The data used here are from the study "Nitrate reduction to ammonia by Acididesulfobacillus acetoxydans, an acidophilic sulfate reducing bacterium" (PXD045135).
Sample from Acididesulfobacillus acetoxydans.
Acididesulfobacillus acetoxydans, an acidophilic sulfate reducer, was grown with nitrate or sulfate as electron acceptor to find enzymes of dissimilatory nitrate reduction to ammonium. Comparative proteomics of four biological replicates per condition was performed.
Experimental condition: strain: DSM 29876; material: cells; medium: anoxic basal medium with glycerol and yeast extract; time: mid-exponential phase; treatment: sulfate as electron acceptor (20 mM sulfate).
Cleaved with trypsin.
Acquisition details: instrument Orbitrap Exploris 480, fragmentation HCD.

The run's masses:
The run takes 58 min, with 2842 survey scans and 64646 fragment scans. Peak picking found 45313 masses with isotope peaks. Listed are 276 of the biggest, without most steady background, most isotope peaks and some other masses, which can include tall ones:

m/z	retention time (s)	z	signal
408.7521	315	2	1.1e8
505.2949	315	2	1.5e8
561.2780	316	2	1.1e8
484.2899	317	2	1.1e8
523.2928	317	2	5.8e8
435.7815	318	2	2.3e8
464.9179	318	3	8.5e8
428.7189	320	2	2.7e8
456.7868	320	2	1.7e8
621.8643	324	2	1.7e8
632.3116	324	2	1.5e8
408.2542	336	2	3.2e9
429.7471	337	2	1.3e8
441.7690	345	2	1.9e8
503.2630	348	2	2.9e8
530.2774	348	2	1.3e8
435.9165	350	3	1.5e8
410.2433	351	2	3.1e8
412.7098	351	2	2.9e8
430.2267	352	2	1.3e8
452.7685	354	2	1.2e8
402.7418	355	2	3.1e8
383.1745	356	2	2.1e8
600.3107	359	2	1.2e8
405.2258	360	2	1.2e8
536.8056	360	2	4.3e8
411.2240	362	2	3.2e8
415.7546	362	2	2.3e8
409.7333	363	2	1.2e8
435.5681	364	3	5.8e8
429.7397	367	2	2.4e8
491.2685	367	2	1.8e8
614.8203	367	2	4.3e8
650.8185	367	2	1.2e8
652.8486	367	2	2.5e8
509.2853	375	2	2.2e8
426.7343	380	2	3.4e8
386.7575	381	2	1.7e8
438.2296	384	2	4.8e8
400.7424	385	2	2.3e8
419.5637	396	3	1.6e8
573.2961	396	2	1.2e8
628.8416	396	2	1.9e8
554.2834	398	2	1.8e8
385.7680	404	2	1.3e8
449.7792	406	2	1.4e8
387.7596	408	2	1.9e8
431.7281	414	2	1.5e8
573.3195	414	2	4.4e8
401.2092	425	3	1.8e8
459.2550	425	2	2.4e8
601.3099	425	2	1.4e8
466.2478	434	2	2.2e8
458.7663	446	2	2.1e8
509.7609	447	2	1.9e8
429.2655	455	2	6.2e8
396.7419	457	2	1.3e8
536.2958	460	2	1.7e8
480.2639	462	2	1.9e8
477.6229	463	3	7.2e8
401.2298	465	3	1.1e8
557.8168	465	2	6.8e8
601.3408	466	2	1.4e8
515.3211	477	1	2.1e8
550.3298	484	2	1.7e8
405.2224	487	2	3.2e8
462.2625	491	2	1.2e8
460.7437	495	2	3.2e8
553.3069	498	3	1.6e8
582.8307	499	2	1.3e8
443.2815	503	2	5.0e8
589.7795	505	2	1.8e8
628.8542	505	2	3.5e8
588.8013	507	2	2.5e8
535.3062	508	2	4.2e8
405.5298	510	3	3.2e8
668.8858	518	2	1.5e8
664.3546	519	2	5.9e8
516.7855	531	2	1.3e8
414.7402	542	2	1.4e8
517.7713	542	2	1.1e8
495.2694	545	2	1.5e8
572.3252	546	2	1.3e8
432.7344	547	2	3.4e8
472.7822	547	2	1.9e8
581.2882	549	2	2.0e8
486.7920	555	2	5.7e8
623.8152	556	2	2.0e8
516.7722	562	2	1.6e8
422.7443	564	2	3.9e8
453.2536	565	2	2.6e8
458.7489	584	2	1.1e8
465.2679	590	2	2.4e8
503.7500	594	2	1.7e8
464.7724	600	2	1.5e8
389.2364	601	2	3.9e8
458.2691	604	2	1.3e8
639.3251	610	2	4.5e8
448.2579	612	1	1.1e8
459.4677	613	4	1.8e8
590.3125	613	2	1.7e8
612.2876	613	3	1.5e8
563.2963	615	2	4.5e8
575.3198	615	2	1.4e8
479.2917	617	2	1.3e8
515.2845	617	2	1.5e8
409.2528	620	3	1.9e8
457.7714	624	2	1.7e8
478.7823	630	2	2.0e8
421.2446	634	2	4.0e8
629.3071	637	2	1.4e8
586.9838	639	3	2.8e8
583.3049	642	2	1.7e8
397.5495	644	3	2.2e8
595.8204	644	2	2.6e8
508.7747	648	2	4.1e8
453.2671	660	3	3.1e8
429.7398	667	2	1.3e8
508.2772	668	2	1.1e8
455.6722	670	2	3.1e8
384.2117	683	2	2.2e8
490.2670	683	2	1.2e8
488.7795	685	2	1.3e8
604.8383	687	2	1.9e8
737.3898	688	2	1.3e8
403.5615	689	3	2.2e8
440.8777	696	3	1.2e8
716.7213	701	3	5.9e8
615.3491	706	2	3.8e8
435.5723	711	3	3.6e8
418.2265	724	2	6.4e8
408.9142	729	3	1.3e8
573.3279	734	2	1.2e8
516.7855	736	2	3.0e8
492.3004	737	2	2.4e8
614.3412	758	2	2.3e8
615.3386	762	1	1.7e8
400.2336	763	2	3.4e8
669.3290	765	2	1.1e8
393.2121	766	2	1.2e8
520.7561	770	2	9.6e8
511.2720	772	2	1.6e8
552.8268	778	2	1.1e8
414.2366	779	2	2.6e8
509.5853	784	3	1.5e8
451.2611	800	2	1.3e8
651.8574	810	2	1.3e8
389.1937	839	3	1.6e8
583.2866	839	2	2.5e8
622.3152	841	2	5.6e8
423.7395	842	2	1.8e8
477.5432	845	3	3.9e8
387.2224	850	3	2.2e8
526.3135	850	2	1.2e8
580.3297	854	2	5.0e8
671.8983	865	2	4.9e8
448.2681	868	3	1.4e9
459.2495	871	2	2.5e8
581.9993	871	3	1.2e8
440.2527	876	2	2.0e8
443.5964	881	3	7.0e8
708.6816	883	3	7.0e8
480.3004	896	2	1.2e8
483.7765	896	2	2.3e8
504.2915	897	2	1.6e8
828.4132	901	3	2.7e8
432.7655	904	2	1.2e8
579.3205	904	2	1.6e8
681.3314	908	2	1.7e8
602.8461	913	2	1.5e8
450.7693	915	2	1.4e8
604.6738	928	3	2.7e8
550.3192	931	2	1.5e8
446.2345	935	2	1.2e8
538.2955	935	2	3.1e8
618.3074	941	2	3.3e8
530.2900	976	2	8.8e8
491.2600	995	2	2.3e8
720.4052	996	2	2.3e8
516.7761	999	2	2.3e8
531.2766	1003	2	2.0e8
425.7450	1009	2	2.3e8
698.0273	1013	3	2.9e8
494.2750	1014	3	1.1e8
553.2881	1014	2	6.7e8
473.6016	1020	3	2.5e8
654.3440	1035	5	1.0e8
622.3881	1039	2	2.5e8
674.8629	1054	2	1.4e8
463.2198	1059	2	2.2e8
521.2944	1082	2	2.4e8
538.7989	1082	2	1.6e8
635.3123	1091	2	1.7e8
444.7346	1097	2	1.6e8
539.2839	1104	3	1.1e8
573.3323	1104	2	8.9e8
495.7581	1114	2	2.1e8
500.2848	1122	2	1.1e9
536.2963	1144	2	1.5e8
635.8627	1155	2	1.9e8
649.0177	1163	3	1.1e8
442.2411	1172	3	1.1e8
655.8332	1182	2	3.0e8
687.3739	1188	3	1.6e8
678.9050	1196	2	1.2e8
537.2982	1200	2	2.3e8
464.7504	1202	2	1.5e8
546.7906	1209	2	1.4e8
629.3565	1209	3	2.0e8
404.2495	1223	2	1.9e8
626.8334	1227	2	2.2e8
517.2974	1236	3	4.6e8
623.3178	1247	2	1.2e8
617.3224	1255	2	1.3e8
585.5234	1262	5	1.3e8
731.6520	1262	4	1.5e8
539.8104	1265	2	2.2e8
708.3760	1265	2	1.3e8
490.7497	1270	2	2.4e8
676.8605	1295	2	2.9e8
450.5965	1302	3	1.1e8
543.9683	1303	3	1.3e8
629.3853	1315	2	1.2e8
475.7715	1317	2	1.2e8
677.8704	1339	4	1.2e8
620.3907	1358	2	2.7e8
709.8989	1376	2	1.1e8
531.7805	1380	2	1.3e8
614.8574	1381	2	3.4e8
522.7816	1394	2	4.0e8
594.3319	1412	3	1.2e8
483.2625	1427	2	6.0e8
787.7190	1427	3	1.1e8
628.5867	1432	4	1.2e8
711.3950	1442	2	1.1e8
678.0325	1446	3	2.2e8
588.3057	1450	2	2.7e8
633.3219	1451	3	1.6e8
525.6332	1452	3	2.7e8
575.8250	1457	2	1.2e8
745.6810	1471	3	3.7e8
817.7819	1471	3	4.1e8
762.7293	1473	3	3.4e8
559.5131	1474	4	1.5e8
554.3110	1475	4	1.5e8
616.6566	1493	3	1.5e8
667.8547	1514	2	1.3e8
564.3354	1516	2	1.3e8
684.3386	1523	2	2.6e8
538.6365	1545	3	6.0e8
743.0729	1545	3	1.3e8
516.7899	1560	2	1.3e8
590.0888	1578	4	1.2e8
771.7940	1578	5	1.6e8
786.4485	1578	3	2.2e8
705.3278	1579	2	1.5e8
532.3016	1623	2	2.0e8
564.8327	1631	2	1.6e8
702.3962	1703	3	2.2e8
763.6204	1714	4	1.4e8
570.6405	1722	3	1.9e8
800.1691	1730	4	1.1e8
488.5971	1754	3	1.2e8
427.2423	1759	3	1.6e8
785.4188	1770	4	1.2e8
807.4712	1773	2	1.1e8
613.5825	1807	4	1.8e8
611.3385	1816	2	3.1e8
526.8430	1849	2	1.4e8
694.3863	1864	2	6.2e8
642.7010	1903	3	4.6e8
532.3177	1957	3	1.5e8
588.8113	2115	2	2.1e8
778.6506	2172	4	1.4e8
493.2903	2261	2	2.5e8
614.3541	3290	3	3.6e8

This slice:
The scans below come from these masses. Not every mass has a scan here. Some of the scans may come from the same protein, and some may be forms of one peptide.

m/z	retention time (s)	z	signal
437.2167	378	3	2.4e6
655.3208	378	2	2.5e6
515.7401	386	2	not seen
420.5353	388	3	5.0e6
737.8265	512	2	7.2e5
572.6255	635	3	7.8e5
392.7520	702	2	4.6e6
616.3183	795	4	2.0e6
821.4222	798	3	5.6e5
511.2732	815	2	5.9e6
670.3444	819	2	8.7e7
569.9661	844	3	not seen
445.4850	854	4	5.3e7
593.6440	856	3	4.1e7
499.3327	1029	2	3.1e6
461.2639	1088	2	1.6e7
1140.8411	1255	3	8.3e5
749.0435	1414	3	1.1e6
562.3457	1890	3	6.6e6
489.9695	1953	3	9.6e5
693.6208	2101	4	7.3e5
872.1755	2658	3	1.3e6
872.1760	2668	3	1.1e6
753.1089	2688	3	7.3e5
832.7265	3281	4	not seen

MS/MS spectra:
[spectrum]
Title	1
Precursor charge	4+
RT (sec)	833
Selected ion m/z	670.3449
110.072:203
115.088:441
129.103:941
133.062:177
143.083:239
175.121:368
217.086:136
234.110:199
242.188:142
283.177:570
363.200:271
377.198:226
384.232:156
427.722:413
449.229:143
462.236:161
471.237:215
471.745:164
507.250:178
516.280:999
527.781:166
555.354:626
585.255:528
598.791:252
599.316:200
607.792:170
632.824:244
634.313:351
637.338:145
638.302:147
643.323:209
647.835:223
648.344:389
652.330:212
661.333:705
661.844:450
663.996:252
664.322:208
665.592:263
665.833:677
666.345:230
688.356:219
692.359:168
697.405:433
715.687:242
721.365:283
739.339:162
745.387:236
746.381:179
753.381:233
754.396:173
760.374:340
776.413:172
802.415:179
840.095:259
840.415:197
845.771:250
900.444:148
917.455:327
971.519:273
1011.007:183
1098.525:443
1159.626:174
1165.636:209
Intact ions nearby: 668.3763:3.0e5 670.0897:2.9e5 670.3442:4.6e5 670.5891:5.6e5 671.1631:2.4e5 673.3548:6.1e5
Proposed peptides: {"AAGYRPHTSWSAPHIKGNGATPGKTN selected as M+2": "45%", "AAGYRPHTSWSAPHIKGN(deam)GATPGKTN selected as M+1": "45%"}
Protein: NarG-like domain protein (DEACI_2850, A0A8S0XYH1)
Fragment annotation (top candidate):
* 110.072 = imm H
* 115.088 = a2
* 133.062 = y1
* 143.083 = b2
* 217.086 = y2-NH3
* 234.110 = y2
* 283.177 = internal PGK
* 377.198 = b7²⁺
* 427.722 = b8²⁺
* 462.236 = b9-H2O²⁺
* 471.237 = b9²⁺
* 507.250 = b14³⁺
* 516.280 = y5
* 598.791 = b11-H2O²⁺
* 599.316 = y6-H2O
* 607.792 = b11²⁺
* 634.313 = b12-H2O²⁺
* 643.323 = b12²⁺
* 665.592 = p-NH3⁴⁺
* 688.356 = y7
* 745.387 = y8
* 753.381 = b7
* 760.374 = b14²⁺

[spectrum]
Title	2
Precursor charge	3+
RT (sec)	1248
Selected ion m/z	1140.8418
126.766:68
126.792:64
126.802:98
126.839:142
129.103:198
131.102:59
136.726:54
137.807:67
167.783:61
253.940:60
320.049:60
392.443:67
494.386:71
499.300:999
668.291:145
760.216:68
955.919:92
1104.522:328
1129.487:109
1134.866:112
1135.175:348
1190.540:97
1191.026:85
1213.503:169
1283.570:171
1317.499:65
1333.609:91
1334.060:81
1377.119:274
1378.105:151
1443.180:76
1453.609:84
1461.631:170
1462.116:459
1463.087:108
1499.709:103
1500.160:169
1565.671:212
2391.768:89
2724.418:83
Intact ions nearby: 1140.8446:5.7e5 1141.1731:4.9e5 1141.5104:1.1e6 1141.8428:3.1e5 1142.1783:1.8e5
Proposed peptides: {"KYMNMSTGQGDSRGPWNQGSGTSYESDPNLR": "60%"}
Protein: Catalase (DEACI_1296, A0A8S0VWA6), if the peptide is right
Fragment annotation:
* 499.300 = y4
* 668.291 = b5
* 955.919 = b17²⁺
* 1104.522 = y20²⁺
* 1135.175 = p-NH3³⁺
* 1190.540 = y22²⁺
* 1213.503 = b11
* 1333.609 = y25²⁺
* 1377.119 = y26²⁺
* 1461.631 = b27²⁺

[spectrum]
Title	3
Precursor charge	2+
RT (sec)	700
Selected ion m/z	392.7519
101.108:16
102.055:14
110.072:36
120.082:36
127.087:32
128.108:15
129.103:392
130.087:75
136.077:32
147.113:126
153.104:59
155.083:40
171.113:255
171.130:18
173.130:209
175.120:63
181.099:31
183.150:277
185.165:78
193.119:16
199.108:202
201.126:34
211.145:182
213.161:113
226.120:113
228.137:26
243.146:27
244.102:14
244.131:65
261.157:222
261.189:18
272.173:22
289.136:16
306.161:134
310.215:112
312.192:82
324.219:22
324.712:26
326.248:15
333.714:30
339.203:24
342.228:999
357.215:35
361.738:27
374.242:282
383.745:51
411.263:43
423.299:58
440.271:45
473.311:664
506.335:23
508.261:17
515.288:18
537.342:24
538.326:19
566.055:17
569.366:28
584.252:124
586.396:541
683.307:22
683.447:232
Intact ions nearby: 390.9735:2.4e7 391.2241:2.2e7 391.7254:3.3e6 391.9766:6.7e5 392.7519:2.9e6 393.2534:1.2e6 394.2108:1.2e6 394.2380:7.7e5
Proposed peptides: {"TPIVLNK": "99%"}
Protein: Dipicolinic acid synthetase, A subunit (DEACI_0973, A0A8S0WQB5)
Fragment annotation:
* 101.108 = imm K
* 129.103 = y1-H2O
* 130.087 = y1-NH3
* 147.113 = y1
* 171.113 = a2
* 181.099 = b2-H2O
* 183.150 = internal PI-CO
* 185.165 = internal IV-CO
* 199.108 = b2
* 211.145 = internal PI
* 213.161 = internal IV
* 228.137 = internal LN
* 243.146 = y2-H2O
* 244.131 = y2-NH3
* 261.157 = y2
* 310.215 = internal PIV
* 312.192 = b3
* 326.248 = internal IVL
* 333.714 = y6-NH3²⁺
* 342.228 = y6²⁺
* 357.215 = y3-NH3
* 374.242 = y3
* 383.745 = p-H2O²⁺
* 411.263 = b4
* 423.299 = internal PIVL
* 473.311 = y4
* 506.335 = b5-H2O
* 537.342 = internal PIVLN
* 569.366 = y5-NH3
* 586.396 = y5
* 683.447 = y6

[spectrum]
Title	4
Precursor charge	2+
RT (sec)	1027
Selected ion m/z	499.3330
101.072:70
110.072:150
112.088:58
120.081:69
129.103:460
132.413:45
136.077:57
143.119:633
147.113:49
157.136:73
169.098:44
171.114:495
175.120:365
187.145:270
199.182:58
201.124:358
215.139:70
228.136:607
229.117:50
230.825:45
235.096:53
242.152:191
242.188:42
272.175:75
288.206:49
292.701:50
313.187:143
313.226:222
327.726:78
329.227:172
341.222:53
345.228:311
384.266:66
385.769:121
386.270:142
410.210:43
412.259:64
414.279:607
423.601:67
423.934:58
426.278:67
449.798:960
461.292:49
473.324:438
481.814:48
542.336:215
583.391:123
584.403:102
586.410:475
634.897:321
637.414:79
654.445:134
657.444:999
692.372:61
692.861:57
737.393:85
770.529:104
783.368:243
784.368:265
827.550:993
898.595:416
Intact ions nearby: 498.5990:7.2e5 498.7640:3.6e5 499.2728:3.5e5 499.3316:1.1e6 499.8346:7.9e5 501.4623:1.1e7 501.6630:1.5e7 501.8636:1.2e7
Proposed peptides: {"VAGLALKGIR": "99%"}
Protein: Dipicolinic acid synthetase, A subunit (DEACI_0973, A0A8S0WQB5)
Fragment annotation:
* 112.088 = imm R-NH3
* 143.119 = a2
* 171.114 = b2
* 175.120 = y1
* 228.136 = b3
* 242.152 = internal AGL
* 242.188 = internal LK
* 288.206 = y2
* 313.187 = internal AGLA
* 313.226 = a4
* 329.227 = y6²⁺
* 341.222 = b4
* 345.228 = y3
* 384.266 = a5
* 385.769 = y7²⁺
* 412.259 = b5
* 414.279 = y8²⁺
* 449.798 = y9²⁺
* 473.324 = y4
* 586.410 = y5
* 657.444 = y6
* 770.529 = y7
* 827.550 = y8
* 898.595 = y9

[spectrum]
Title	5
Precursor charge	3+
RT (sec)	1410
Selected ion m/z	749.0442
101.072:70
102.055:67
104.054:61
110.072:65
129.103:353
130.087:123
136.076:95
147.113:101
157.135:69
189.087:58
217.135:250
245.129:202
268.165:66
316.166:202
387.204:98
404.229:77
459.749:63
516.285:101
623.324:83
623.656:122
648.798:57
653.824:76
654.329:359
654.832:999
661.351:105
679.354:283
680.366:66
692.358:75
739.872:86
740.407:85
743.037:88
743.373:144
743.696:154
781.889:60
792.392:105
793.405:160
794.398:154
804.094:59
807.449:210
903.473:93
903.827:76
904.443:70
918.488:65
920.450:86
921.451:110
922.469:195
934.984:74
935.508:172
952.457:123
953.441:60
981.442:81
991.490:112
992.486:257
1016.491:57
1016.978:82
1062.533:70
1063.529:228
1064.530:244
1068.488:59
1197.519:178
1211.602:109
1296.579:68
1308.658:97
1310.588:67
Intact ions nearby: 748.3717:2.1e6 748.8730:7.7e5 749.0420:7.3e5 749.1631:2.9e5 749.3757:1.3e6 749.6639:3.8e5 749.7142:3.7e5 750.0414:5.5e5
Proposed peptides: {"MLSRNESYSELQKYVQNR": "90%"}
Protein: HD/PDEase domain protein (DEACI_0302, A0A8S0XAC0)
Fragment annotation:
* 101.072 = imm Q
* 102.055 = imm E
* 104.054 = imm M
* 136.076 = imm Y
* 217.135 = a2
* 245.129 = b2
* 404.229 = y6²⁺
* 459.749 = y7-NH3²⁺
* 516.285 = y4
* 679.354 = y5
* 743.037 = p-H2O³⁺
* 743.373 = p-NH3³⁺
* 807.449 = y6
* 918.488 = y7-NH3
* 935.508 = y7
* 981.442 = b8
* 992.486 = y16-NH3²⁺
* 1068.488 = b9
* 1197.519 = b10
* 1310.588 = b11

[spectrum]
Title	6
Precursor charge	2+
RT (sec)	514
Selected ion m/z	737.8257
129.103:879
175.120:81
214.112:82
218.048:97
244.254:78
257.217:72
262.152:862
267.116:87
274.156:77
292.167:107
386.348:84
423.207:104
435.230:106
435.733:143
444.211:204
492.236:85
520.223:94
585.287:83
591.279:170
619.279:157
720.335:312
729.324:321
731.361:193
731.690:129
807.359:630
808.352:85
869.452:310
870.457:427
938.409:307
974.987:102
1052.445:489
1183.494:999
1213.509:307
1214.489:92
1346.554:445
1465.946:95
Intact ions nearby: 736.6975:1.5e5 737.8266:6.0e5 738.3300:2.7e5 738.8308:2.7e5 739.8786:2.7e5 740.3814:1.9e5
Proposed peptides: {"KYMNMSTGQGDSR": "99%"}
Protein: Catalase (DEACI_1296, A0A8S0VWA6)
Fragment annotation:
* 175.120 = y1
* 262.152 = y2
* 274.156 = b2-H2O
* 292.167 = b2
* 423.207 = b3
* 520.223 = b4-NH3
* 619.279 = y6
* 720.335 = y7
* 729.324 = p-NH3²⁺
* 807.359 = y8
* 938.409 = y9
* 1052.445 = y10
* 1183.494 = y11
* 1213.509 = b11
* 1346.554 = y12

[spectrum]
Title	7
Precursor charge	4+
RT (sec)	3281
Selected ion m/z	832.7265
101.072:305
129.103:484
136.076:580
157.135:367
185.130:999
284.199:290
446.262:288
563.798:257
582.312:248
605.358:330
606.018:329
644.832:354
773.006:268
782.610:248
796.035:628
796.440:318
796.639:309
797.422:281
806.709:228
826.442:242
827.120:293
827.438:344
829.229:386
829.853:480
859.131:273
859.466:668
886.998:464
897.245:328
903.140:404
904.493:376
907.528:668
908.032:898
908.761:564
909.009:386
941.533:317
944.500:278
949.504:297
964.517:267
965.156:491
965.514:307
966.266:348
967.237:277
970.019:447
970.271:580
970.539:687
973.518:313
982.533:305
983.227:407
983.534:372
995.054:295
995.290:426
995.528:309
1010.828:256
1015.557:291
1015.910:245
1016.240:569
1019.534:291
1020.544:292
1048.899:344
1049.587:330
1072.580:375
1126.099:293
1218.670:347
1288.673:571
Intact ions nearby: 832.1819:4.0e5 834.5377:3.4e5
Proposed peptides: {"LAVVGGDDREIYLIPELQKLGAYIVGVGLEK": "60%"}
Protein: Dipicolinic acid synthetase, A subunit (DEACI_0973, A0A8S0WQB5), if the peptide is right
Fragment annotation:
* 101.072 = imm Q
* 129.103 = y1-H2O
* 136.076 = imm Y
* 157.135 = a2
* 185.130 = b2
* 284.199 = b3
* 446.262 = y4
* 605.358 = y17³⁺
* 644.832 = b12²⁺
* 797.422 = b15-H2O²⁺
* 907.528 = y17²⁺
* 908.032 = y17²⁺ iso1
* 982.533 = y27³⁺
* 1015.557 = y28³⁺
* 1288.673 = b12

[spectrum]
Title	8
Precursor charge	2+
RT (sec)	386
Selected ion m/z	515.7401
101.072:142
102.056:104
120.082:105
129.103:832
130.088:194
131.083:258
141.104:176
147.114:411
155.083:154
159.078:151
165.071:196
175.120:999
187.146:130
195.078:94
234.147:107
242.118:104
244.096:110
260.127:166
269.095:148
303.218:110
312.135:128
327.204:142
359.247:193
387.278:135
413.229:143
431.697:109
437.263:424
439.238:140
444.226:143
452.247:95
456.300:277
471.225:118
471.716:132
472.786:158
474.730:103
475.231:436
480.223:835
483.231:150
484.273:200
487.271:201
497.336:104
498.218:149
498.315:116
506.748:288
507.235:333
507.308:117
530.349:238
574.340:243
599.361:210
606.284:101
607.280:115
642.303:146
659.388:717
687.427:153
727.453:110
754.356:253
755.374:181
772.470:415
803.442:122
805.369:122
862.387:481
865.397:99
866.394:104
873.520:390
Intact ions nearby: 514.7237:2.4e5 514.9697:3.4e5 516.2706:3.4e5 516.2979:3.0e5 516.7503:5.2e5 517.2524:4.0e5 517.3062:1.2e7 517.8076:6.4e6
Proposed peptides: {"APGYNDHTR": "99%"}
Protein: Catalase (DEACI_1296, A0A8S0VWA6)
Fragment annotation:
* 141.104 = a2
* 175.120 = y1
* 413.229 = y3
* 431.697 = y7²⁺
* 471.716 = y8-NH3²⁺
* 480.223 = y8²⁺
* 507.235 = p-NH3²⁺
* 642.303 = y5
* 805.369 = y6
* 862.387 = y7

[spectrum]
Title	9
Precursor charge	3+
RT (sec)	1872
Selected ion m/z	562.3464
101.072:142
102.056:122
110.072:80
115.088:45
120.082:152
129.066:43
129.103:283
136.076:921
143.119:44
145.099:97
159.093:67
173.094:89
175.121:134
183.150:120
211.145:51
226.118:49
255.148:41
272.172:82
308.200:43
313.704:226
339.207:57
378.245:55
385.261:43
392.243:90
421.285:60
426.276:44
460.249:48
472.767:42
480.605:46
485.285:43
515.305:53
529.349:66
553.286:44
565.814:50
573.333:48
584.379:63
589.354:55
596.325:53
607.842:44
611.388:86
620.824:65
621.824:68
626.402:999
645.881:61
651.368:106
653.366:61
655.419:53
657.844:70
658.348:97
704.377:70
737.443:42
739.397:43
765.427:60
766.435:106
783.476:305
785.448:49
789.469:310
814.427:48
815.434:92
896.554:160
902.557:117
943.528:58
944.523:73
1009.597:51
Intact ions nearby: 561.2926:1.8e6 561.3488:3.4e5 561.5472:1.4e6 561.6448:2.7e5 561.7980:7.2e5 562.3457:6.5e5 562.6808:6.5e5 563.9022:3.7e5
Proposed peptides: {"TAGKILAQIYPQLLR": "99%"}
Protein: Dipicolinic acid synthetase, A subunit (DEACI_0973, A0A8S0WQB5)
Fragment annotation:
* 101.072 = imm Q
* 129.066 = internal AG
* 136.076 = imm Y
* 145.099 = a2
* 173.094 = b2
* 175.121 = y1
* 226.118 = internal PQ
* 313.704 = y5²⁺
* 339.207 = internal PQL
* 392.243 = b8²⁺
* 426.276 = internal ILAQ
* 529.349 = y4
* 584.379 = b6
* 626.402 = y5
* 655.419 = b7
* 783.476 = b8
* 789.469 = y6
* 896.554 = b9
* 902.557 = y7

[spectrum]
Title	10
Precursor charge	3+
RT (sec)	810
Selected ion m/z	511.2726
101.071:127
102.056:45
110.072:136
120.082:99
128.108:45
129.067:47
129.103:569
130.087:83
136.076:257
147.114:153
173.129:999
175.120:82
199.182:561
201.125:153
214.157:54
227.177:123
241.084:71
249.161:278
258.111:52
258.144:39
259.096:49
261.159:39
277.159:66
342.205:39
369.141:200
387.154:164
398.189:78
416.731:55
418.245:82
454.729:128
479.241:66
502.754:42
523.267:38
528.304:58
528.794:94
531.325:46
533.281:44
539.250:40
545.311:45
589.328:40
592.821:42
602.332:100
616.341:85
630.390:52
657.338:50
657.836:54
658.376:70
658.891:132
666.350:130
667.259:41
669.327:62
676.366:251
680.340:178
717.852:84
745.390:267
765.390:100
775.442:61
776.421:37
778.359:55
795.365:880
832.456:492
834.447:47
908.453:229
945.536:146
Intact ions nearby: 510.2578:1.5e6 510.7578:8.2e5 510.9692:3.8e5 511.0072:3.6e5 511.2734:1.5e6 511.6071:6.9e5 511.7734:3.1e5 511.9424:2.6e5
Proposed peptides: {"SIEEQIGVSENAKK": "99%"}
Protein: PrkA serine protein kinase C-terminal domain (DEACI_1900, A0A8S0XBH5)
Fragment annotation:
* 101.071 = imm Q
* 102.056 = imm E
* 129.103 = y1-H2O
* 130.087 = y1-NH3
* 147.114 = y1
* 173.129 = a2
* 201.125 = b2
* 369.141 = internal EEQ-H2O
* 387.154 = internal EEQ
* 416.731 = y8²⁺
* 528.304 = y10-H2O²⁺
* 528.794 = y10-NH3²⁺
* 589.328 = y5
* 592.821 = y11-H2O²⁺
* 657.338 = y12-H2O²⁺
* 657.836 = y12-NH3²⁺
* 666.350 = y12²⁺
* 676.366 = y6
* 775.442 = y7
* 832.456 = y8
* 945.536 = y9
Apparently also in the isolation window: YIEAGNLGGK (2+, m/z 511.27): y3 261.159, b2 277.159, y6 545.311, y7 616.341, y8 745.390

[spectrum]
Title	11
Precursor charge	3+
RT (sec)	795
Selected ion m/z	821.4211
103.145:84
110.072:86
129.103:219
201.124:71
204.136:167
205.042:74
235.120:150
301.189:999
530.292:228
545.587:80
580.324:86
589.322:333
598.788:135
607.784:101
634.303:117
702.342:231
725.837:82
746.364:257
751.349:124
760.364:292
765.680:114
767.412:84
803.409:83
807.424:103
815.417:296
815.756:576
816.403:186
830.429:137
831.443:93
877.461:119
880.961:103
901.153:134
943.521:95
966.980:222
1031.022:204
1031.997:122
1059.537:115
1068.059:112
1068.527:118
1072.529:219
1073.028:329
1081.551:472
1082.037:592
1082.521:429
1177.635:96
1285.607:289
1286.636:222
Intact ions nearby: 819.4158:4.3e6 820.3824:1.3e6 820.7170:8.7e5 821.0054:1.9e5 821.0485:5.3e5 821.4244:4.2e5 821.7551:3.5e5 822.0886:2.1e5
Proposed peptides: {"AAGYRPHTSWSAPHIKGN(deam)GATPGK": "90%"}
Protein: NarG-like domain protein (DEACI_2850, A0A8S0XYH1)
Fragment annotation:
* 110.072 = imm H
* 129.103 = y1-H2O
* 204.136 = y2
* 235.120 = internal PH
* 301.189 = y3
* 530.292 = y6
* 580.324 = y12-H2O²⁺
* 589.322 = y12²⁺
* 598.788 = b11-H2O²⁺
* 607.784 = b11²⁺
* 634.303 = b12-H2O²⁺
* 702.342 = y8
* 751.349 = b14-H2O²⁺
* 760.364 = b14²⁺
* 815.417 = p-H2O³⁺
* 815.756 = p-NH3³⁺
* 830.429 = y9
* 880.961 = b16²⁺
* 943.521 = y10
* 966.980 = b18²⁺
* 1031.022 = b20²⁺
* 1072.529 = b21-H2O²⁺
* 1073.028 = b21-NH3²⁺
* 1081.551 = b21²⁺
* 1177.635 = y12
* 1285.607 = b12

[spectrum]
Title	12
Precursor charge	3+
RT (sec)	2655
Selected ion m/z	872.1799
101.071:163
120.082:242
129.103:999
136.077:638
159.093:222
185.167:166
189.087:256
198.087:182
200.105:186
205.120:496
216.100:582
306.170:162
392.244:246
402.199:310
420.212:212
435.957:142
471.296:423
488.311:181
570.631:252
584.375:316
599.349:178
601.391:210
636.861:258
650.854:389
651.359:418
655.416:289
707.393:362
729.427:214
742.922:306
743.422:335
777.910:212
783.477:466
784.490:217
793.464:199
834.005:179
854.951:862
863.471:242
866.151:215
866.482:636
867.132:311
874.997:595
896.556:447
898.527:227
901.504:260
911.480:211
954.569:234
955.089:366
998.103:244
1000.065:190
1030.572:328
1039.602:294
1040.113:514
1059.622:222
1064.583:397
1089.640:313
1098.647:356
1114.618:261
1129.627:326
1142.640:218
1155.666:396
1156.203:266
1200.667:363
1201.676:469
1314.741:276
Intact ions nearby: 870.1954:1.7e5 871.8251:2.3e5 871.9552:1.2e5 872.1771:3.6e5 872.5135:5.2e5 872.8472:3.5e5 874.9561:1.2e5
Against scan 9, the neutral mass is about 929.50 Da heavier. The peaks in common include scan 9's b6, b7, b8, b8²⁺ and b9.
Proposed peptides: {"TAGKILAQIYPQLLRQLSTVNTSV": "99%"}
Protein: Dipicolinic acid synthetase, A subunit (DEACI_0973, A0A8S0WQB5)
Fragment annotation:
* 101.071 = imm Q
* 136.077 = imm Y
* 205.120 = y2
* 306.170 = y3
* 392.244 = b8²⁺
* 402.199 = y4-H2O
* 420.212 = y4
* 471.296 = b5
* 584.375 = b6
* 655.416 = b7
* 783.477 = b8
* 834.005 = b15²⁺
* 866.151 = p-H2O³⁺
* 866.482 = p-NH3³⁺
* 896.556 = b9
* 954.569 = b17²⁺
* 998.103 = b18²⁺
* 1039.602 = b19-H2O²⁺
* 1040.113 = b19-NH3²⁺
* 1059.622 = b10
* 1089.640 = b20-NH3²⁺
* 1200.667 = y11-NH3
* 1201.676 = y11-NH3 iso1

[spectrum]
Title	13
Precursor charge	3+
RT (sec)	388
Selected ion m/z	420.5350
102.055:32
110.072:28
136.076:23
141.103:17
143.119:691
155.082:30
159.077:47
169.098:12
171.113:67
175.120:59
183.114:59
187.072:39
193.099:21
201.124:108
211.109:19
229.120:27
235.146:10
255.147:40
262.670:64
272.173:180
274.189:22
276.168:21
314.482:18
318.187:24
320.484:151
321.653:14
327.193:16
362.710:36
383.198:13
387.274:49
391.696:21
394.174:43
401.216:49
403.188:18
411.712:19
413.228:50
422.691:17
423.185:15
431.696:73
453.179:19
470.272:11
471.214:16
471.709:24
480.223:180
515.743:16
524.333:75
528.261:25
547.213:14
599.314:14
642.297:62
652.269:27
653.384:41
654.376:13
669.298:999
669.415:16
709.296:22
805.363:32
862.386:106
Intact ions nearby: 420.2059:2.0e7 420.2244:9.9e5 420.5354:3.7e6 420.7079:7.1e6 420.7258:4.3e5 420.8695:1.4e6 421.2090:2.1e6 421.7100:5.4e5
Proposed peptides: {"EVAPGYNDHTR selected as M+1": "99%"}
Protein: Catalase (DEACI_1296, A0A8S0VWA6)
Fragment annotation:
* 102.055 = a1
* 110.072 = imm H
* 136.076 = imm Y
* 175.120 = y1
* 201.124 = a2
* 211.109 = b2-H2O
* 229.120 = b2
* 276.168 = y2
* 320.484 = y8³⁺
* 321.653 = y5²⁺
* 394.174 = y6-H2O²⁺
* 403.188 = y6²⁺
* 413.228 = y3
* 422.691 = y7-H2O²⁺
* 423.185 = y7-NH3²⁺
* 431.696 = y7²⁺
* 471.214 = y8-H2O²⁺
* 471.709 = y8-NH3²⁺
* 480.223 = y8²⁺
* 515.743 = y9²⁺
* 528.261 = y4
* 642.297 = y5
* 805.363 = y6
* 862.386 = y7

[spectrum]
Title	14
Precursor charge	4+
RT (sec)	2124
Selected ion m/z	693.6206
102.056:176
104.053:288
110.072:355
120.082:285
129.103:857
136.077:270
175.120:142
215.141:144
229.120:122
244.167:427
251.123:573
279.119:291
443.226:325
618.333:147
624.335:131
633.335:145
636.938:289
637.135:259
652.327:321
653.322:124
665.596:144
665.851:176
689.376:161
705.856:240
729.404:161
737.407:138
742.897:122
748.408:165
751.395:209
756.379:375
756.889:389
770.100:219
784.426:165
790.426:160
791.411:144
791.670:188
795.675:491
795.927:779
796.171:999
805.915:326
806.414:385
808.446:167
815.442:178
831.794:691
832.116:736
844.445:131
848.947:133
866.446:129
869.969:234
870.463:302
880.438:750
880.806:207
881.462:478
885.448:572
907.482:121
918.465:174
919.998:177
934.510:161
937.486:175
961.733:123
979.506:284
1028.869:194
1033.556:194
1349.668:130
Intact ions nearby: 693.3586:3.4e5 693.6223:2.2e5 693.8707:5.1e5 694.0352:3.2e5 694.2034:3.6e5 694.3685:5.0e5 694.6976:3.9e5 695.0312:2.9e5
Proposed peptides: {"MFADLKDIVKVTTSVTHPDQEQLR": "90%"}
Protein: PrkA serine protein kinase C-terminal domain (DEACI_1900, A0A8S0XBH5)
Fragment annotation:
* 102.056 = imm E
* 104.053 = imm M
* 110.072 = imm H
* 120.082 = imm F
* 175.120 = y1
* 251.123 = a2
* 279.119 = b2
* 443.226 = y7²⁺
* 689.376 = y18³⁺
* 705.856 = y12²⁺
* 756.379 = y13²⁺
* 805.915 = y14²⁺
* 806.414 = y14²⁺ iso1
* 831.794 = y22³⁺
* 866.446 = b23³⁺
* 869.969 = y15²⁺
* 870.463 = y15²⁺ iso1
* 880.806 = y23³⁺
* 885.448 = y7
* 1033.556 = b9

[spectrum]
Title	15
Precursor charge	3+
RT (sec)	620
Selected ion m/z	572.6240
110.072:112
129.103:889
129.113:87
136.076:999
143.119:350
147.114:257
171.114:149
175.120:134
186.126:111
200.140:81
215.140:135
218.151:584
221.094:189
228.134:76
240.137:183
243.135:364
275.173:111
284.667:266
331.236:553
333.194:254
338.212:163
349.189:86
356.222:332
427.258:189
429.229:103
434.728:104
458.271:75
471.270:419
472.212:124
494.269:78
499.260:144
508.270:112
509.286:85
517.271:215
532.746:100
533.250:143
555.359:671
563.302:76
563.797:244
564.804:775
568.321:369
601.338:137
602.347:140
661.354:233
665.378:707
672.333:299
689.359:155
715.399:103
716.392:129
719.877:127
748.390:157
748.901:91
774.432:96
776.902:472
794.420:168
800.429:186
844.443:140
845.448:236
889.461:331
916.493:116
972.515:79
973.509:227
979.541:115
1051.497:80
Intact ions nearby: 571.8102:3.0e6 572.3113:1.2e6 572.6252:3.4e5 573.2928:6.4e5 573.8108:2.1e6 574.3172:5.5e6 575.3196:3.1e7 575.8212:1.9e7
Proposed peptides: {"YGGPAQYGKEPPPAGAR": "99%"}
Protein: Catalase (DEACI_1296, A0A8S0VWA6)
Fragment annotation:
* 129.113 = imm R
* 136.076 = imm Y
* 175.120 = y1
* 221.094 = b2
* 284.667 = y6²⁺
* 333.194 = y7²⁺
* 349.189 = internal YGK
* 471.270 = y5
* 499.260 = y15³⁺
* 568.321 = y6
* 665.378 = y7
* 719.877 = y14²⁺
* 748.390 = y15²⁺
* 776.902 = y16²⁺
* 794.420 = y8
* 979.541 = y10
* 1051.497 = b10

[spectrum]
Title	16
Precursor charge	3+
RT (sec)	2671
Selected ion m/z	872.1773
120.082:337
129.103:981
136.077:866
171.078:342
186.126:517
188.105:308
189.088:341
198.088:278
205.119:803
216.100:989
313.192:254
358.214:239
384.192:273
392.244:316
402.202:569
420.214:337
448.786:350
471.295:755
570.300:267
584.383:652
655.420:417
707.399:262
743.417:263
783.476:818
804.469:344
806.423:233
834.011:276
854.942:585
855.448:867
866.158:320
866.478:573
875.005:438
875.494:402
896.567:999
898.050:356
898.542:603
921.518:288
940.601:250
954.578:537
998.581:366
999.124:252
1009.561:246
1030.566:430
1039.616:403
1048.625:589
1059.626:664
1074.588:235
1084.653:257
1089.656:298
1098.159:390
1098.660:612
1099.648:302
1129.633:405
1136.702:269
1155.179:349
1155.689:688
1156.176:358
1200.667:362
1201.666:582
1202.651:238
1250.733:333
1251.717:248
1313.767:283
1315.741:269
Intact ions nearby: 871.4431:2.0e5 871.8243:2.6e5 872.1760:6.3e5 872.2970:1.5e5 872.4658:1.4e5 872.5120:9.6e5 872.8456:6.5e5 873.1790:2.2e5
The same precursor as scan 12 and at about the same time. Recurring here: scan 12's b8, b8²⁺, b9, b10, b15²⁺, b17²⁺, y2 and y4.
Proposed peptides: {"TAGKILAQIYPQLLRQLSTVNTSV": "99%"}
Protein: Dipicolinic acid synthetase, A subunit (DEACI_0973, A0A8S0WQB5)
Fragment annotation:
* 136.077 = imm Y
* 171.078 = internal ST-H2O
* 186.126 = internal GK
* 188.105 = internal NT-CO
* 189.088 = internal ST
* 198.088 = internal NT-H2O
* 205.119 = y2
* 216.100 = internal NT
* 313.192 = internal LAQ
* 358.214 = b4
* 392.244 = b8²⁺
* 402.202 = y4-H2O
* 420.214 = y4
* 448.786 = b9²⁺
* 471.295 = b5
* 584.383 = b6
* 655.420 = b7
* 783.476 = b8
* 834.011 = b15²⁺
* 896.567 = b9
* 898.050 = b16²⁺
* 954.578 = b17²⁺
* 1039.616 = b19-H2O²⁺
* 1048.625 = b19²⁺
* 1059.626 = b10
* 1089.656 = b20-NH3²⁺
* 1098.159 = b20²⁺
* 1098.660 = b20²⁺ iso1
* 1155.179 = b21²⁺
* 1155.689 = b21²⁺ iso1
* 1200.667 = y11-NH3
* 1313.767 = y12-NH3

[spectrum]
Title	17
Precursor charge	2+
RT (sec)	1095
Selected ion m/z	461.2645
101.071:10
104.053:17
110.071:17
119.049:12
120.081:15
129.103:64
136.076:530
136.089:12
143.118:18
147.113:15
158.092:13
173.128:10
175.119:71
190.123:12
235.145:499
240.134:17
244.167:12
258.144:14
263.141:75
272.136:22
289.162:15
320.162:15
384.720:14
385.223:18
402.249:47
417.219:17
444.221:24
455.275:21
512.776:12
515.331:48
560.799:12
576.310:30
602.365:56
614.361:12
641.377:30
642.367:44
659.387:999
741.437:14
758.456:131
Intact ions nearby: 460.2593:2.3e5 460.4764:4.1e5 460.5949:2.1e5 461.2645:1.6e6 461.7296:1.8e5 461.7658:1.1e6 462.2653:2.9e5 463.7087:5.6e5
Proposed peptides: {"YVGSLLNR": "99%"}
Protein: PrkA serine protein kinase C-terminal domain (DEACI_1900, A0A8S0XBH5)
Fragment annotation:
* 136.076 = imm Y
* 158.092 = y1-NH3
* 175.119 = y1
* 235.145 = a2
* 240.134 = internal GSL-H2O
* 258.144 = internal GSL
* 263.141 = b2
* 272.136 = y2-NH3
* 289.162 = y2
* 320.162 = b3
* 385.223 = y3-NH3
* 402.249 = y3
* 515.331 = y4
* 602.365 = y5
* 641.377 = y6-H2O
* 659.387 = y6
* 741.437 = y7-NH3
* 758.456 = y7

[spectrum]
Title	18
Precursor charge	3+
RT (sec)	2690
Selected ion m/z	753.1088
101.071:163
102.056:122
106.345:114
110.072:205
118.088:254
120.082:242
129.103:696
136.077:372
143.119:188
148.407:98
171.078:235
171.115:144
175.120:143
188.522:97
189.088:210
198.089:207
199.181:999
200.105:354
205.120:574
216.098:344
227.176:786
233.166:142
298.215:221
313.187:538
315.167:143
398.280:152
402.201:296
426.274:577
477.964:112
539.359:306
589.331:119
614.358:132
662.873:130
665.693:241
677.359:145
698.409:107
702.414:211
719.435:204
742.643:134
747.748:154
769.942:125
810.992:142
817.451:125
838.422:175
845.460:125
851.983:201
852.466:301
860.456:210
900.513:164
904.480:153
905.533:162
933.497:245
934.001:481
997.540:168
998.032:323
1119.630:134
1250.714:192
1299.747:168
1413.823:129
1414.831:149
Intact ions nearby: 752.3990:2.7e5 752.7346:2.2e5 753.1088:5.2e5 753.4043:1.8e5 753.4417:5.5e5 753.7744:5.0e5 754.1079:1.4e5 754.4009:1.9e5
Relative to scan 16, this peptide measures about 357.21 Da lighter. Shared peaks include that scan's y2. Moved by the same mass, divided by the ion's charge: that scan's b6 to 227.176 (b2 here), b7 to 298.215 (b3 here), b8 to 426.274 (b4 here), b9 to 539.359 (b5 here), b16²⁺ to 719.435 (b12²⁺ here).
Proposed peptides: {"ILAQIYPQLLRQLSTVNTSV": "90%"}
Protein: Dipicolinic acid synthetase, A subunit (DEACI_0973, A0A8S0WQB5)
Fragment annotation:
* 101.071 = imm Q
* 118.088 = y1
* 136.077 = imm Y
* 199.181 = a2
* 205.120 = y2
* 227.176 = b2
* 298.215 = b3
* 313.187 = internal LAQ
* 315.167 = internal TVN
* 398.280 = a4
* 402.201 = y4-H2O
* 426.274 = b4
* 539.359 = b5
* 719.435 = b12²⁺
* 769.942 = y14-NH3²⁺
* 810.992 = b14-NH3²⁺

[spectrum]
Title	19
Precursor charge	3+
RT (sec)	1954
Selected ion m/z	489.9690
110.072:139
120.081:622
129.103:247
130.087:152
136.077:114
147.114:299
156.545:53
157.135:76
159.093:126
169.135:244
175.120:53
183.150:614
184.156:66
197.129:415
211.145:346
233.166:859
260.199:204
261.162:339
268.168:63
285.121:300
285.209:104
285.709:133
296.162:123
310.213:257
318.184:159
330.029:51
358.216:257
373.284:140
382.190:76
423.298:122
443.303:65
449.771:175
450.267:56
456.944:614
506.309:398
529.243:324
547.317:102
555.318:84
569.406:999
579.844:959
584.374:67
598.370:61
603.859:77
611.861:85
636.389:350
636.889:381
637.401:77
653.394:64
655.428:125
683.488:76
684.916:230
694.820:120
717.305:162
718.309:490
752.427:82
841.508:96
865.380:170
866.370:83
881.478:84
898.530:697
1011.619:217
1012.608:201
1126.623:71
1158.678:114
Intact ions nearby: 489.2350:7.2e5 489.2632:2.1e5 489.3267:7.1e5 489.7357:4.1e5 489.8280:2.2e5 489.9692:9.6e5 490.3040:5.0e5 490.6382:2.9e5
Proposed peptides: {"VPLFIGWARPALK": "99%"}
Protein: Dipicolinic acid synthetase, A subunit (DEACI_0973, A0A8S0WQB5)
Fragment annotation:
* 120.081 = imm F
* 129.103 = y1-H2O
* 130.087 = y1-NH3
* 147.114 = y1
* 159.093 = imm W
* 169.135 = a2
* 197.129 = b2
* 260.199 = y2
* 310.213 = b3
* 318.184 = internal FIG
* 358.216 = internal PLF
* 449.771 = y8²⁺
* 456.944 = y12³⁺
* 506.309 = y9²⁺
* 579.844 = y10²⁺
* 636.389 = y11²⁺
* 636.889 = y11²⁺ iso1
* 655.428 = y6
* 684.916 = y12²⁺
* 841.508 = y7
* 898.530 = y8
* 1011.619 = y9
* 1158.678 = y10

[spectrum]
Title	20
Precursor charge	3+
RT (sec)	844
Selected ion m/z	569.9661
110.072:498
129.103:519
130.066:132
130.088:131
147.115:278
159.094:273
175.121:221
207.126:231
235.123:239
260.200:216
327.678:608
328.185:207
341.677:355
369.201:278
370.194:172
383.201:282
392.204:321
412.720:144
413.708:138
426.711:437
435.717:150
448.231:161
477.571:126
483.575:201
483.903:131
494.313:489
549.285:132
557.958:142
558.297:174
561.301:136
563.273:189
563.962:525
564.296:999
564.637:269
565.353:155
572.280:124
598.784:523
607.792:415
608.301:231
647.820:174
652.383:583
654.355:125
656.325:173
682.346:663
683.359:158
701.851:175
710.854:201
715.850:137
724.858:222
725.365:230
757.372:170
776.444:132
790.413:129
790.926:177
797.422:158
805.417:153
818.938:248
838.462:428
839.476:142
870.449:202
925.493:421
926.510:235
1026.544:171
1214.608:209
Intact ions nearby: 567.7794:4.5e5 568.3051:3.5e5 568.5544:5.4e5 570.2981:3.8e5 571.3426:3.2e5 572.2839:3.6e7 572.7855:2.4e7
Proposed peptides: {"AGYRPHTSWSAPHIK": "99%"}
Protein: NarG-like domain protein (DEACI_2850, A0A8S0XYH1)
Fragment annotation:
* 110.072 = imm H
* 129.103 = y1-H2O
* 130.088 = y1-NH3
* 147.115 = y1
* 159.094 = imm W
* 207.126 = internal PH-CO
* 235.123 = internal PH
* 260.200 = y2
* 341.677 = b6²⁺
* 383.201 = b7-H2O²⁺
* 392.204 = b7²⁺
* 426.711 = b8-H2O²⁺
* 435.717 = b8²⁺
* 448.231 = b4
* 494.313 = y4
* 563.273 = b10-H2O²⁺
* 563.962 = p-H2O³⁺
* 564.296 = p-NH3³⁺
* 565.353 = y5
* 572.280 = b10²⁺
* 598.784 = b11-H2O²⁺
* 607.792 = b11²⁺
* 652.383 = y6
* 654.355 = a6
* 656.325 = b12²⁺
* 682.346 = b6
* 715.850 = b13-H2O²⁺
* 724.858 = b13²⁺
* 725.365 = b13²⁺ iso1
* 790.413 = y13²⁺
* 818.938 = y14²⁺
* 838.462 = y7
* 925.493 = y8
* 1026.544 = y9

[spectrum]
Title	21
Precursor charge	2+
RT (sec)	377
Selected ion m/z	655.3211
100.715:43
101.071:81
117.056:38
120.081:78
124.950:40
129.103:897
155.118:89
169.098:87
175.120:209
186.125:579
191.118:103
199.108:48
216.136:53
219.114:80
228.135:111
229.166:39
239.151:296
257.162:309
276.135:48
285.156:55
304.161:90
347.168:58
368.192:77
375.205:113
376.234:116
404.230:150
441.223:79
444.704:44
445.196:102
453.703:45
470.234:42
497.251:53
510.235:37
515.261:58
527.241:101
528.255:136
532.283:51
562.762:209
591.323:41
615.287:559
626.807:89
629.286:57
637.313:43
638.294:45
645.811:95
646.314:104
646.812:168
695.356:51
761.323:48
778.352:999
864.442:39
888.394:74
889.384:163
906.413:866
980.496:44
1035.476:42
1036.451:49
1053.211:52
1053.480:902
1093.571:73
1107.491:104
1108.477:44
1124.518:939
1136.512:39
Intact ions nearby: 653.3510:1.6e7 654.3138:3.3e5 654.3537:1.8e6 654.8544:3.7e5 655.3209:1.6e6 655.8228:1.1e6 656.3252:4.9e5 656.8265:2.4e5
Proposed peptides: {"GKAFQYSSHER": "99%"}
Protein: PrkA serine protein kinase C-terminal domain (DEACI_1900, A0A8S0XBH5)
Fragment annotation:
* 101.071 = imm Q
* 120.081 = imm F
* 169.098 = b2-NH3
* 175.120 = y1
* 186.125 = b2
* 191.118 = internal AF-CO
* 219.114 = internal AF
* 229.166 = a3
* 239.151 = b3-H2O
* 257.162 = b3
* 276.135 = internal FQ
* 304.161 = y2
* 376.234 = a4
* 404.230 = b4
* 441.223 = y3
* 444.704 = y7-H2O²⁺
* 445.196 = y7-NH3²⁺
* 510.235 = internal AFQY
* 515.261 = b5-NH3
* 527.241 = y8²⁺
* 528.255 = y4
* 562.762 = y9²⁺
* 615.287 = y5
* 626.807 = y10²⁺
* 646.314 = p-H2O²⁺
* 646.812 = p-NH3²⁺
* 695.356 = b6
* 761.323 = y6-NH3
* 778.352 = y6
* 888.394 = y7-H2O
* 889.384 = y7-NH3
* 906.413 = y7
* 1035.476 = y8-H2O
* 1036.451 = y8-NH3
* 1053.480 = y8
* 1107.491 = y9-NH3
* 1124.518 = y9

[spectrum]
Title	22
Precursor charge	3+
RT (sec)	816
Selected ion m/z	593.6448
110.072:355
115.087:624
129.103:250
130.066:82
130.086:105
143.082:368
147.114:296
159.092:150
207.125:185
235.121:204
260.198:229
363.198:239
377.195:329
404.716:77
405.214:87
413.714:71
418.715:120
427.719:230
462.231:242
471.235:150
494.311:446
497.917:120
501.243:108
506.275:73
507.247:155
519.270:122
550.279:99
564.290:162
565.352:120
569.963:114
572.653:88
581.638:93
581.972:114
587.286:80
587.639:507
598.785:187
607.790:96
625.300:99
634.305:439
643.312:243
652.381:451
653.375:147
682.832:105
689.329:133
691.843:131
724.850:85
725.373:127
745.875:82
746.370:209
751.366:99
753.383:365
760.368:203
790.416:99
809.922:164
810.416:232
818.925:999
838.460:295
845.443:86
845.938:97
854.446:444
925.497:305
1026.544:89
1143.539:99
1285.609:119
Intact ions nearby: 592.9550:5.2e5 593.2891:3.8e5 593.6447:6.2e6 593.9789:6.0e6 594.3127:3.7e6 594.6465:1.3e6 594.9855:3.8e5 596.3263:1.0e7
Against scan 20, this peptide measures about 71.04 Da heavier. Recurring here: that scan's y4, y5, y6, y7, y8, y9, y13²⁺ and y14²⁺. Shifted by that mass, divided by the ion's charge: that scan's b4 to 519.270 (b5 here), b6 to 753.383 (b7 here), b6²⁺ to 377.195 (b7²⁺ here), b7²⁺ to 427.719 (b8²⁺ here), b8²⁺ to 471.235 (b9²⁺ here).
Proposed peptides: {"AAGYRPHTSWSAPHIK": "99%"}
Protein: NarG-like domain protein (DEACI_2850, A0A8S0XYH1)
Fragment annotation:
* 110.072 = imm H
* 115.087 = a2
* 129.103 = y1-H2O
* 130.086 = y1-NH3
* 143.082 = b2
* 147.114 = y1
* 159.092 = imm W
* 207.125 = internal PH-CO
* 235.121 = internal PH
* 260.198 = y2
* 377.195 = b7²⁺
* 418.715 = b8-H2O²⁺
* 427.719 = b8²⁺
* 462.231 = b9-H2O²⁺
* 471.235 = b9²⁺
* 494.311 = y4
* 519.270 = b5
* 565.352 = y5
* 569.963 = y15³⁺
* 587.639 = p-H2O³⁺
* 598.785 = b11-H2O²⁺
* 607.790 = b11²⁺
* 634.305 = b12-H2O²⁺
* 643.312 = b12²⁺
* 652.381 = y6
* 682.832 = b13-H2O²⁺
* 691.843 = b13²⁺
* 751.366 = b14-H2O²⁺
* 753.383 = b7
* 760.368 = b14²⁺
* 790.416 = y13²⁺
* 809.922 = y14-H2O²⁺
* 810.416 = y14-NH3²⁺
* 818.925 = y14²⁺
* 838.460 = y7
* 845.443 = y15-H2O²⁺
* 845.938 = y15-NH3²⁺
* 854.446 = y15²⁺
* 925.497 = y8
* 1026.544 = y9
* 1285.609 = b12

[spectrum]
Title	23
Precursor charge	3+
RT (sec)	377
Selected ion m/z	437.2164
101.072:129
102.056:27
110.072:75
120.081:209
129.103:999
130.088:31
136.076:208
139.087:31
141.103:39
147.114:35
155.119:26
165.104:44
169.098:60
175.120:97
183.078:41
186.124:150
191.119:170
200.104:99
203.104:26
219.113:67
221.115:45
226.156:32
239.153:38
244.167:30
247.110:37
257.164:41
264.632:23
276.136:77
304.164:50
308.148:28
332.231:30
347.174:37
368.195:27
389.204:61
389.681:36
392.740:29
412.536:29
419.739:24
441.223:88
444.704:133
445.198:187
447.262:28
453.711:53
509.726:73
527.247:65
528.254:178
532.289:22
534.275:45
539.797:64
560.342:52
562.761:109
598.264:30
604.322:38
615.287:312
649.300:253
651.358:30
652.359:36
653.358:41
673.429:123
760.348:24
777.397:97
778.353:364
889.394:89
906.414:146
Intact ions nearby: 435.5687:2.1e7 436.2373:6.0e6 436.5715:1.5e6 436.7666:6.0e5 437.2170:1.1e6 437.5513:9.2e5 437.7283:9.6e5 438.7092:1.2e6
Same neutral mass as scan 21, in a different charge state and at about the same time. Recurring here: that scan's y2, y3, y4, y5, y6, y7, y8²⁺ and y9²⁺.
Proposed peptides: {"GKAFQYSSHER": "99%"}
Protein: PrkA serine protein kinase C-terminal domain (DEACI_1900, A0A8S0XBH5)
Fragment annotation:
* 101.072 = imm Q
* 102.056 = imm E
* 110.072 = imm H
* 120.081 = imm F
* 136.076 = imm Y
* 169.098 = b2-NH3
* 175.120 = y1
* 186.124 = b2
* 191.119 = internal AF-CO
* 219.113 = internal AF
* 221.115 = y3²⁺
* 239.153 = b3-H2O
* 257.164 = b3
* 264.632 = y4²⁺
* 276.136 = internal FQ
* 304.164 = y2
* 308.148 = y5²⁺
* 347.174 = internal AFQ
* 389.681 = y6²⁺
* 441.223 = y3
* 444.704 = y7-H2O²⁺
* 445.198 = y7-NH3²⁺
* 453.711 = y7²⁺
* 527.247 = y8²⁺
* 528.254 = y4
* 532.289 = b5
* 562.761 = y9²⁺
* 598.264 = y5-NH3
* 615.287 = y5
* 760.348 = y6-H2O
* 778.353 = y6
* 889.394 = y7-NH3
* 906.414 = y7

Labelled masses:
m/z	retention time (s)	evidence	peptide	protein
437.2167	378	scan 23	GKAFQYSSHER	PrkA serine protein kinase C-terminal domain (A0A8S0XBH5)
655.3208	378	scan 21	GKAFQYSSHER	PrkA serine protein kinase C-terminal domain (A0A8S0XBH5)
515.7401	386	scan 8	APGYNDHTR	Catalase (A0A8S0VWA6)
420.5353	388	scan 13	EVAPGYNDHTR selected as M+1	Catalase (A0A8S0VWA6)
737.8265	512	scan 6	KYMNMSTGQGDSR	Catalase (A0A8S0VWA6)
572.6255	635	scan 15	YGGPAQYGKEPPPAGAR	Catalase (A0A8S0VWA6)
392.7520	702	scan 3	TPIVLNK	Dipicolinic acid synthetase, A subunit (A0A8S0WQB5)
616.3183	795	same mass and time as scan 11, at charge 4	AAGYRPHTSWSAPHIKGN(deam)GATPGK	NarG-like domain protein (A0A8S0XYH1)
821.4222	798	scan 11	AAGYRPHTSWSAPHIKGN(deam)GATPGK	NarG-like domain protein (A0A8S0XYH1)
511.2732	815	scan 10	SIEEQIGVSENAKK	PrkA serine protein kinase C-terminal domain (A0A8S0XBH5)
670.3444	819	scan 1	AAGYRPHTSWSAPHIKGNGATPGKTN selected as M+2 (uncertain)	NarG-like domain protein (A0A8S0XYH1)
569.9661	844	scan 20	AGYRPHTSWSAPHIK	NarG-like domain protein (A0A8S0XYH1)
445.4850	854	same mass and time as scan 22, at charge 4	AAGYRPHTSWSAPHIK	NarG-like domain protein (A0A8S0XYH1)
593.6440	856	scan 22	AAGYRPHTSWSAPHIK	NarG-like domain protein (A0A8S0XYH1)
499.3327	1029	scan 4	VAGLALKGIR	Dipicolinic acid synthetase, A subunit (A0A8S0WQB5)
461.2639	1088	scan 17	YVGSLLNR	PrkA serine protein kinase C-terminal domain (A0A8S0XBH5)
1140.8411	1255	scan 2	KYMNMSTGQGDSRGPWNQGSGTSYESDPNLR (uncertain)	Catalase (A0A8S0VWA6), if the peptide is right
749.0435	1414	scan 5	MLSRNESYSELQKYVQNR	HD/PDEase domain protein (A0A8S0XAC0)
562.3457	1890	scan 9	TAGKILAQIYPQLLR	Dipicolinic acid synthetase, A subunit (A0A8S0WQB5)
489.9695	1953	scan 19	VPLFIGWARPALK	Dipicolinic acid synthetase, A subunit (A0A8S0WQB5)
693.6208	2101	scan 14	MFADLKDIVKVTTSVTHPDQEQLR	PrkA serine protein kinase C-terminal domain (A0A8S0XBH5)
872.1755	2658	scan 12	TAGKILAQIYPQLLRQLSTVNTSV	Dipicolinic acid synthetase, A subunit (A0A8S0WQB5)
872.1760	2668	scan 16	TAGKILAQIYPQLLRQLSTVNTSV	Dipicolinic acid synthetase, A subunit (A0A8S0WQB5)
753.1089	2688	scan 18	ILAQIYPQLLRQLSTVNTSV	Dipicolinic acid synthetase, A subunit (A0A8S0WQB5)
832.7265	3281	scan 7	LAVVGGDDREIYLIPELQKLGAYIVGVGLEK (uncertain)	Dipicolinic acid synthetase, A subunit (A0A8S0WQB5), if the peptide is right

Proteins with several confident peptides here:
- Scans 1, 11, 20 and 22: 4 peptides of NarG-like domain protein (DEACI_2850, A0A8S0XYH1). These scans cover residues 274-299 of its 299 residues.
- Scans 3, 4, 9, 12, 16, 18 and 19: 6 peptides of Dipicolinic acid synthetase, A subunit (DEACI_0973, A0A8S0WQB5). These scans cover residues 2-11, 85-91, 101-113 and 279-302 of its 302 residues. Scan 7 may belong here too.
- Scans 6, 8, 13 and 15: 4 peptides of Catalase (DEACI_1296, A0A8S0VWA6). These scans cover residues 195-207 and 226-253 of its 266 residues. Scan 2 may belong here too.
- Scans 10, 14, 17, 21 and 23: 4 peptides of PrkA serine protein kinase C-terminal domain (DEACI_1900, A0A8S0XBH5). These scans cover residues 528-541, 558-568, 577-600 and 626-633 of its 633 residues.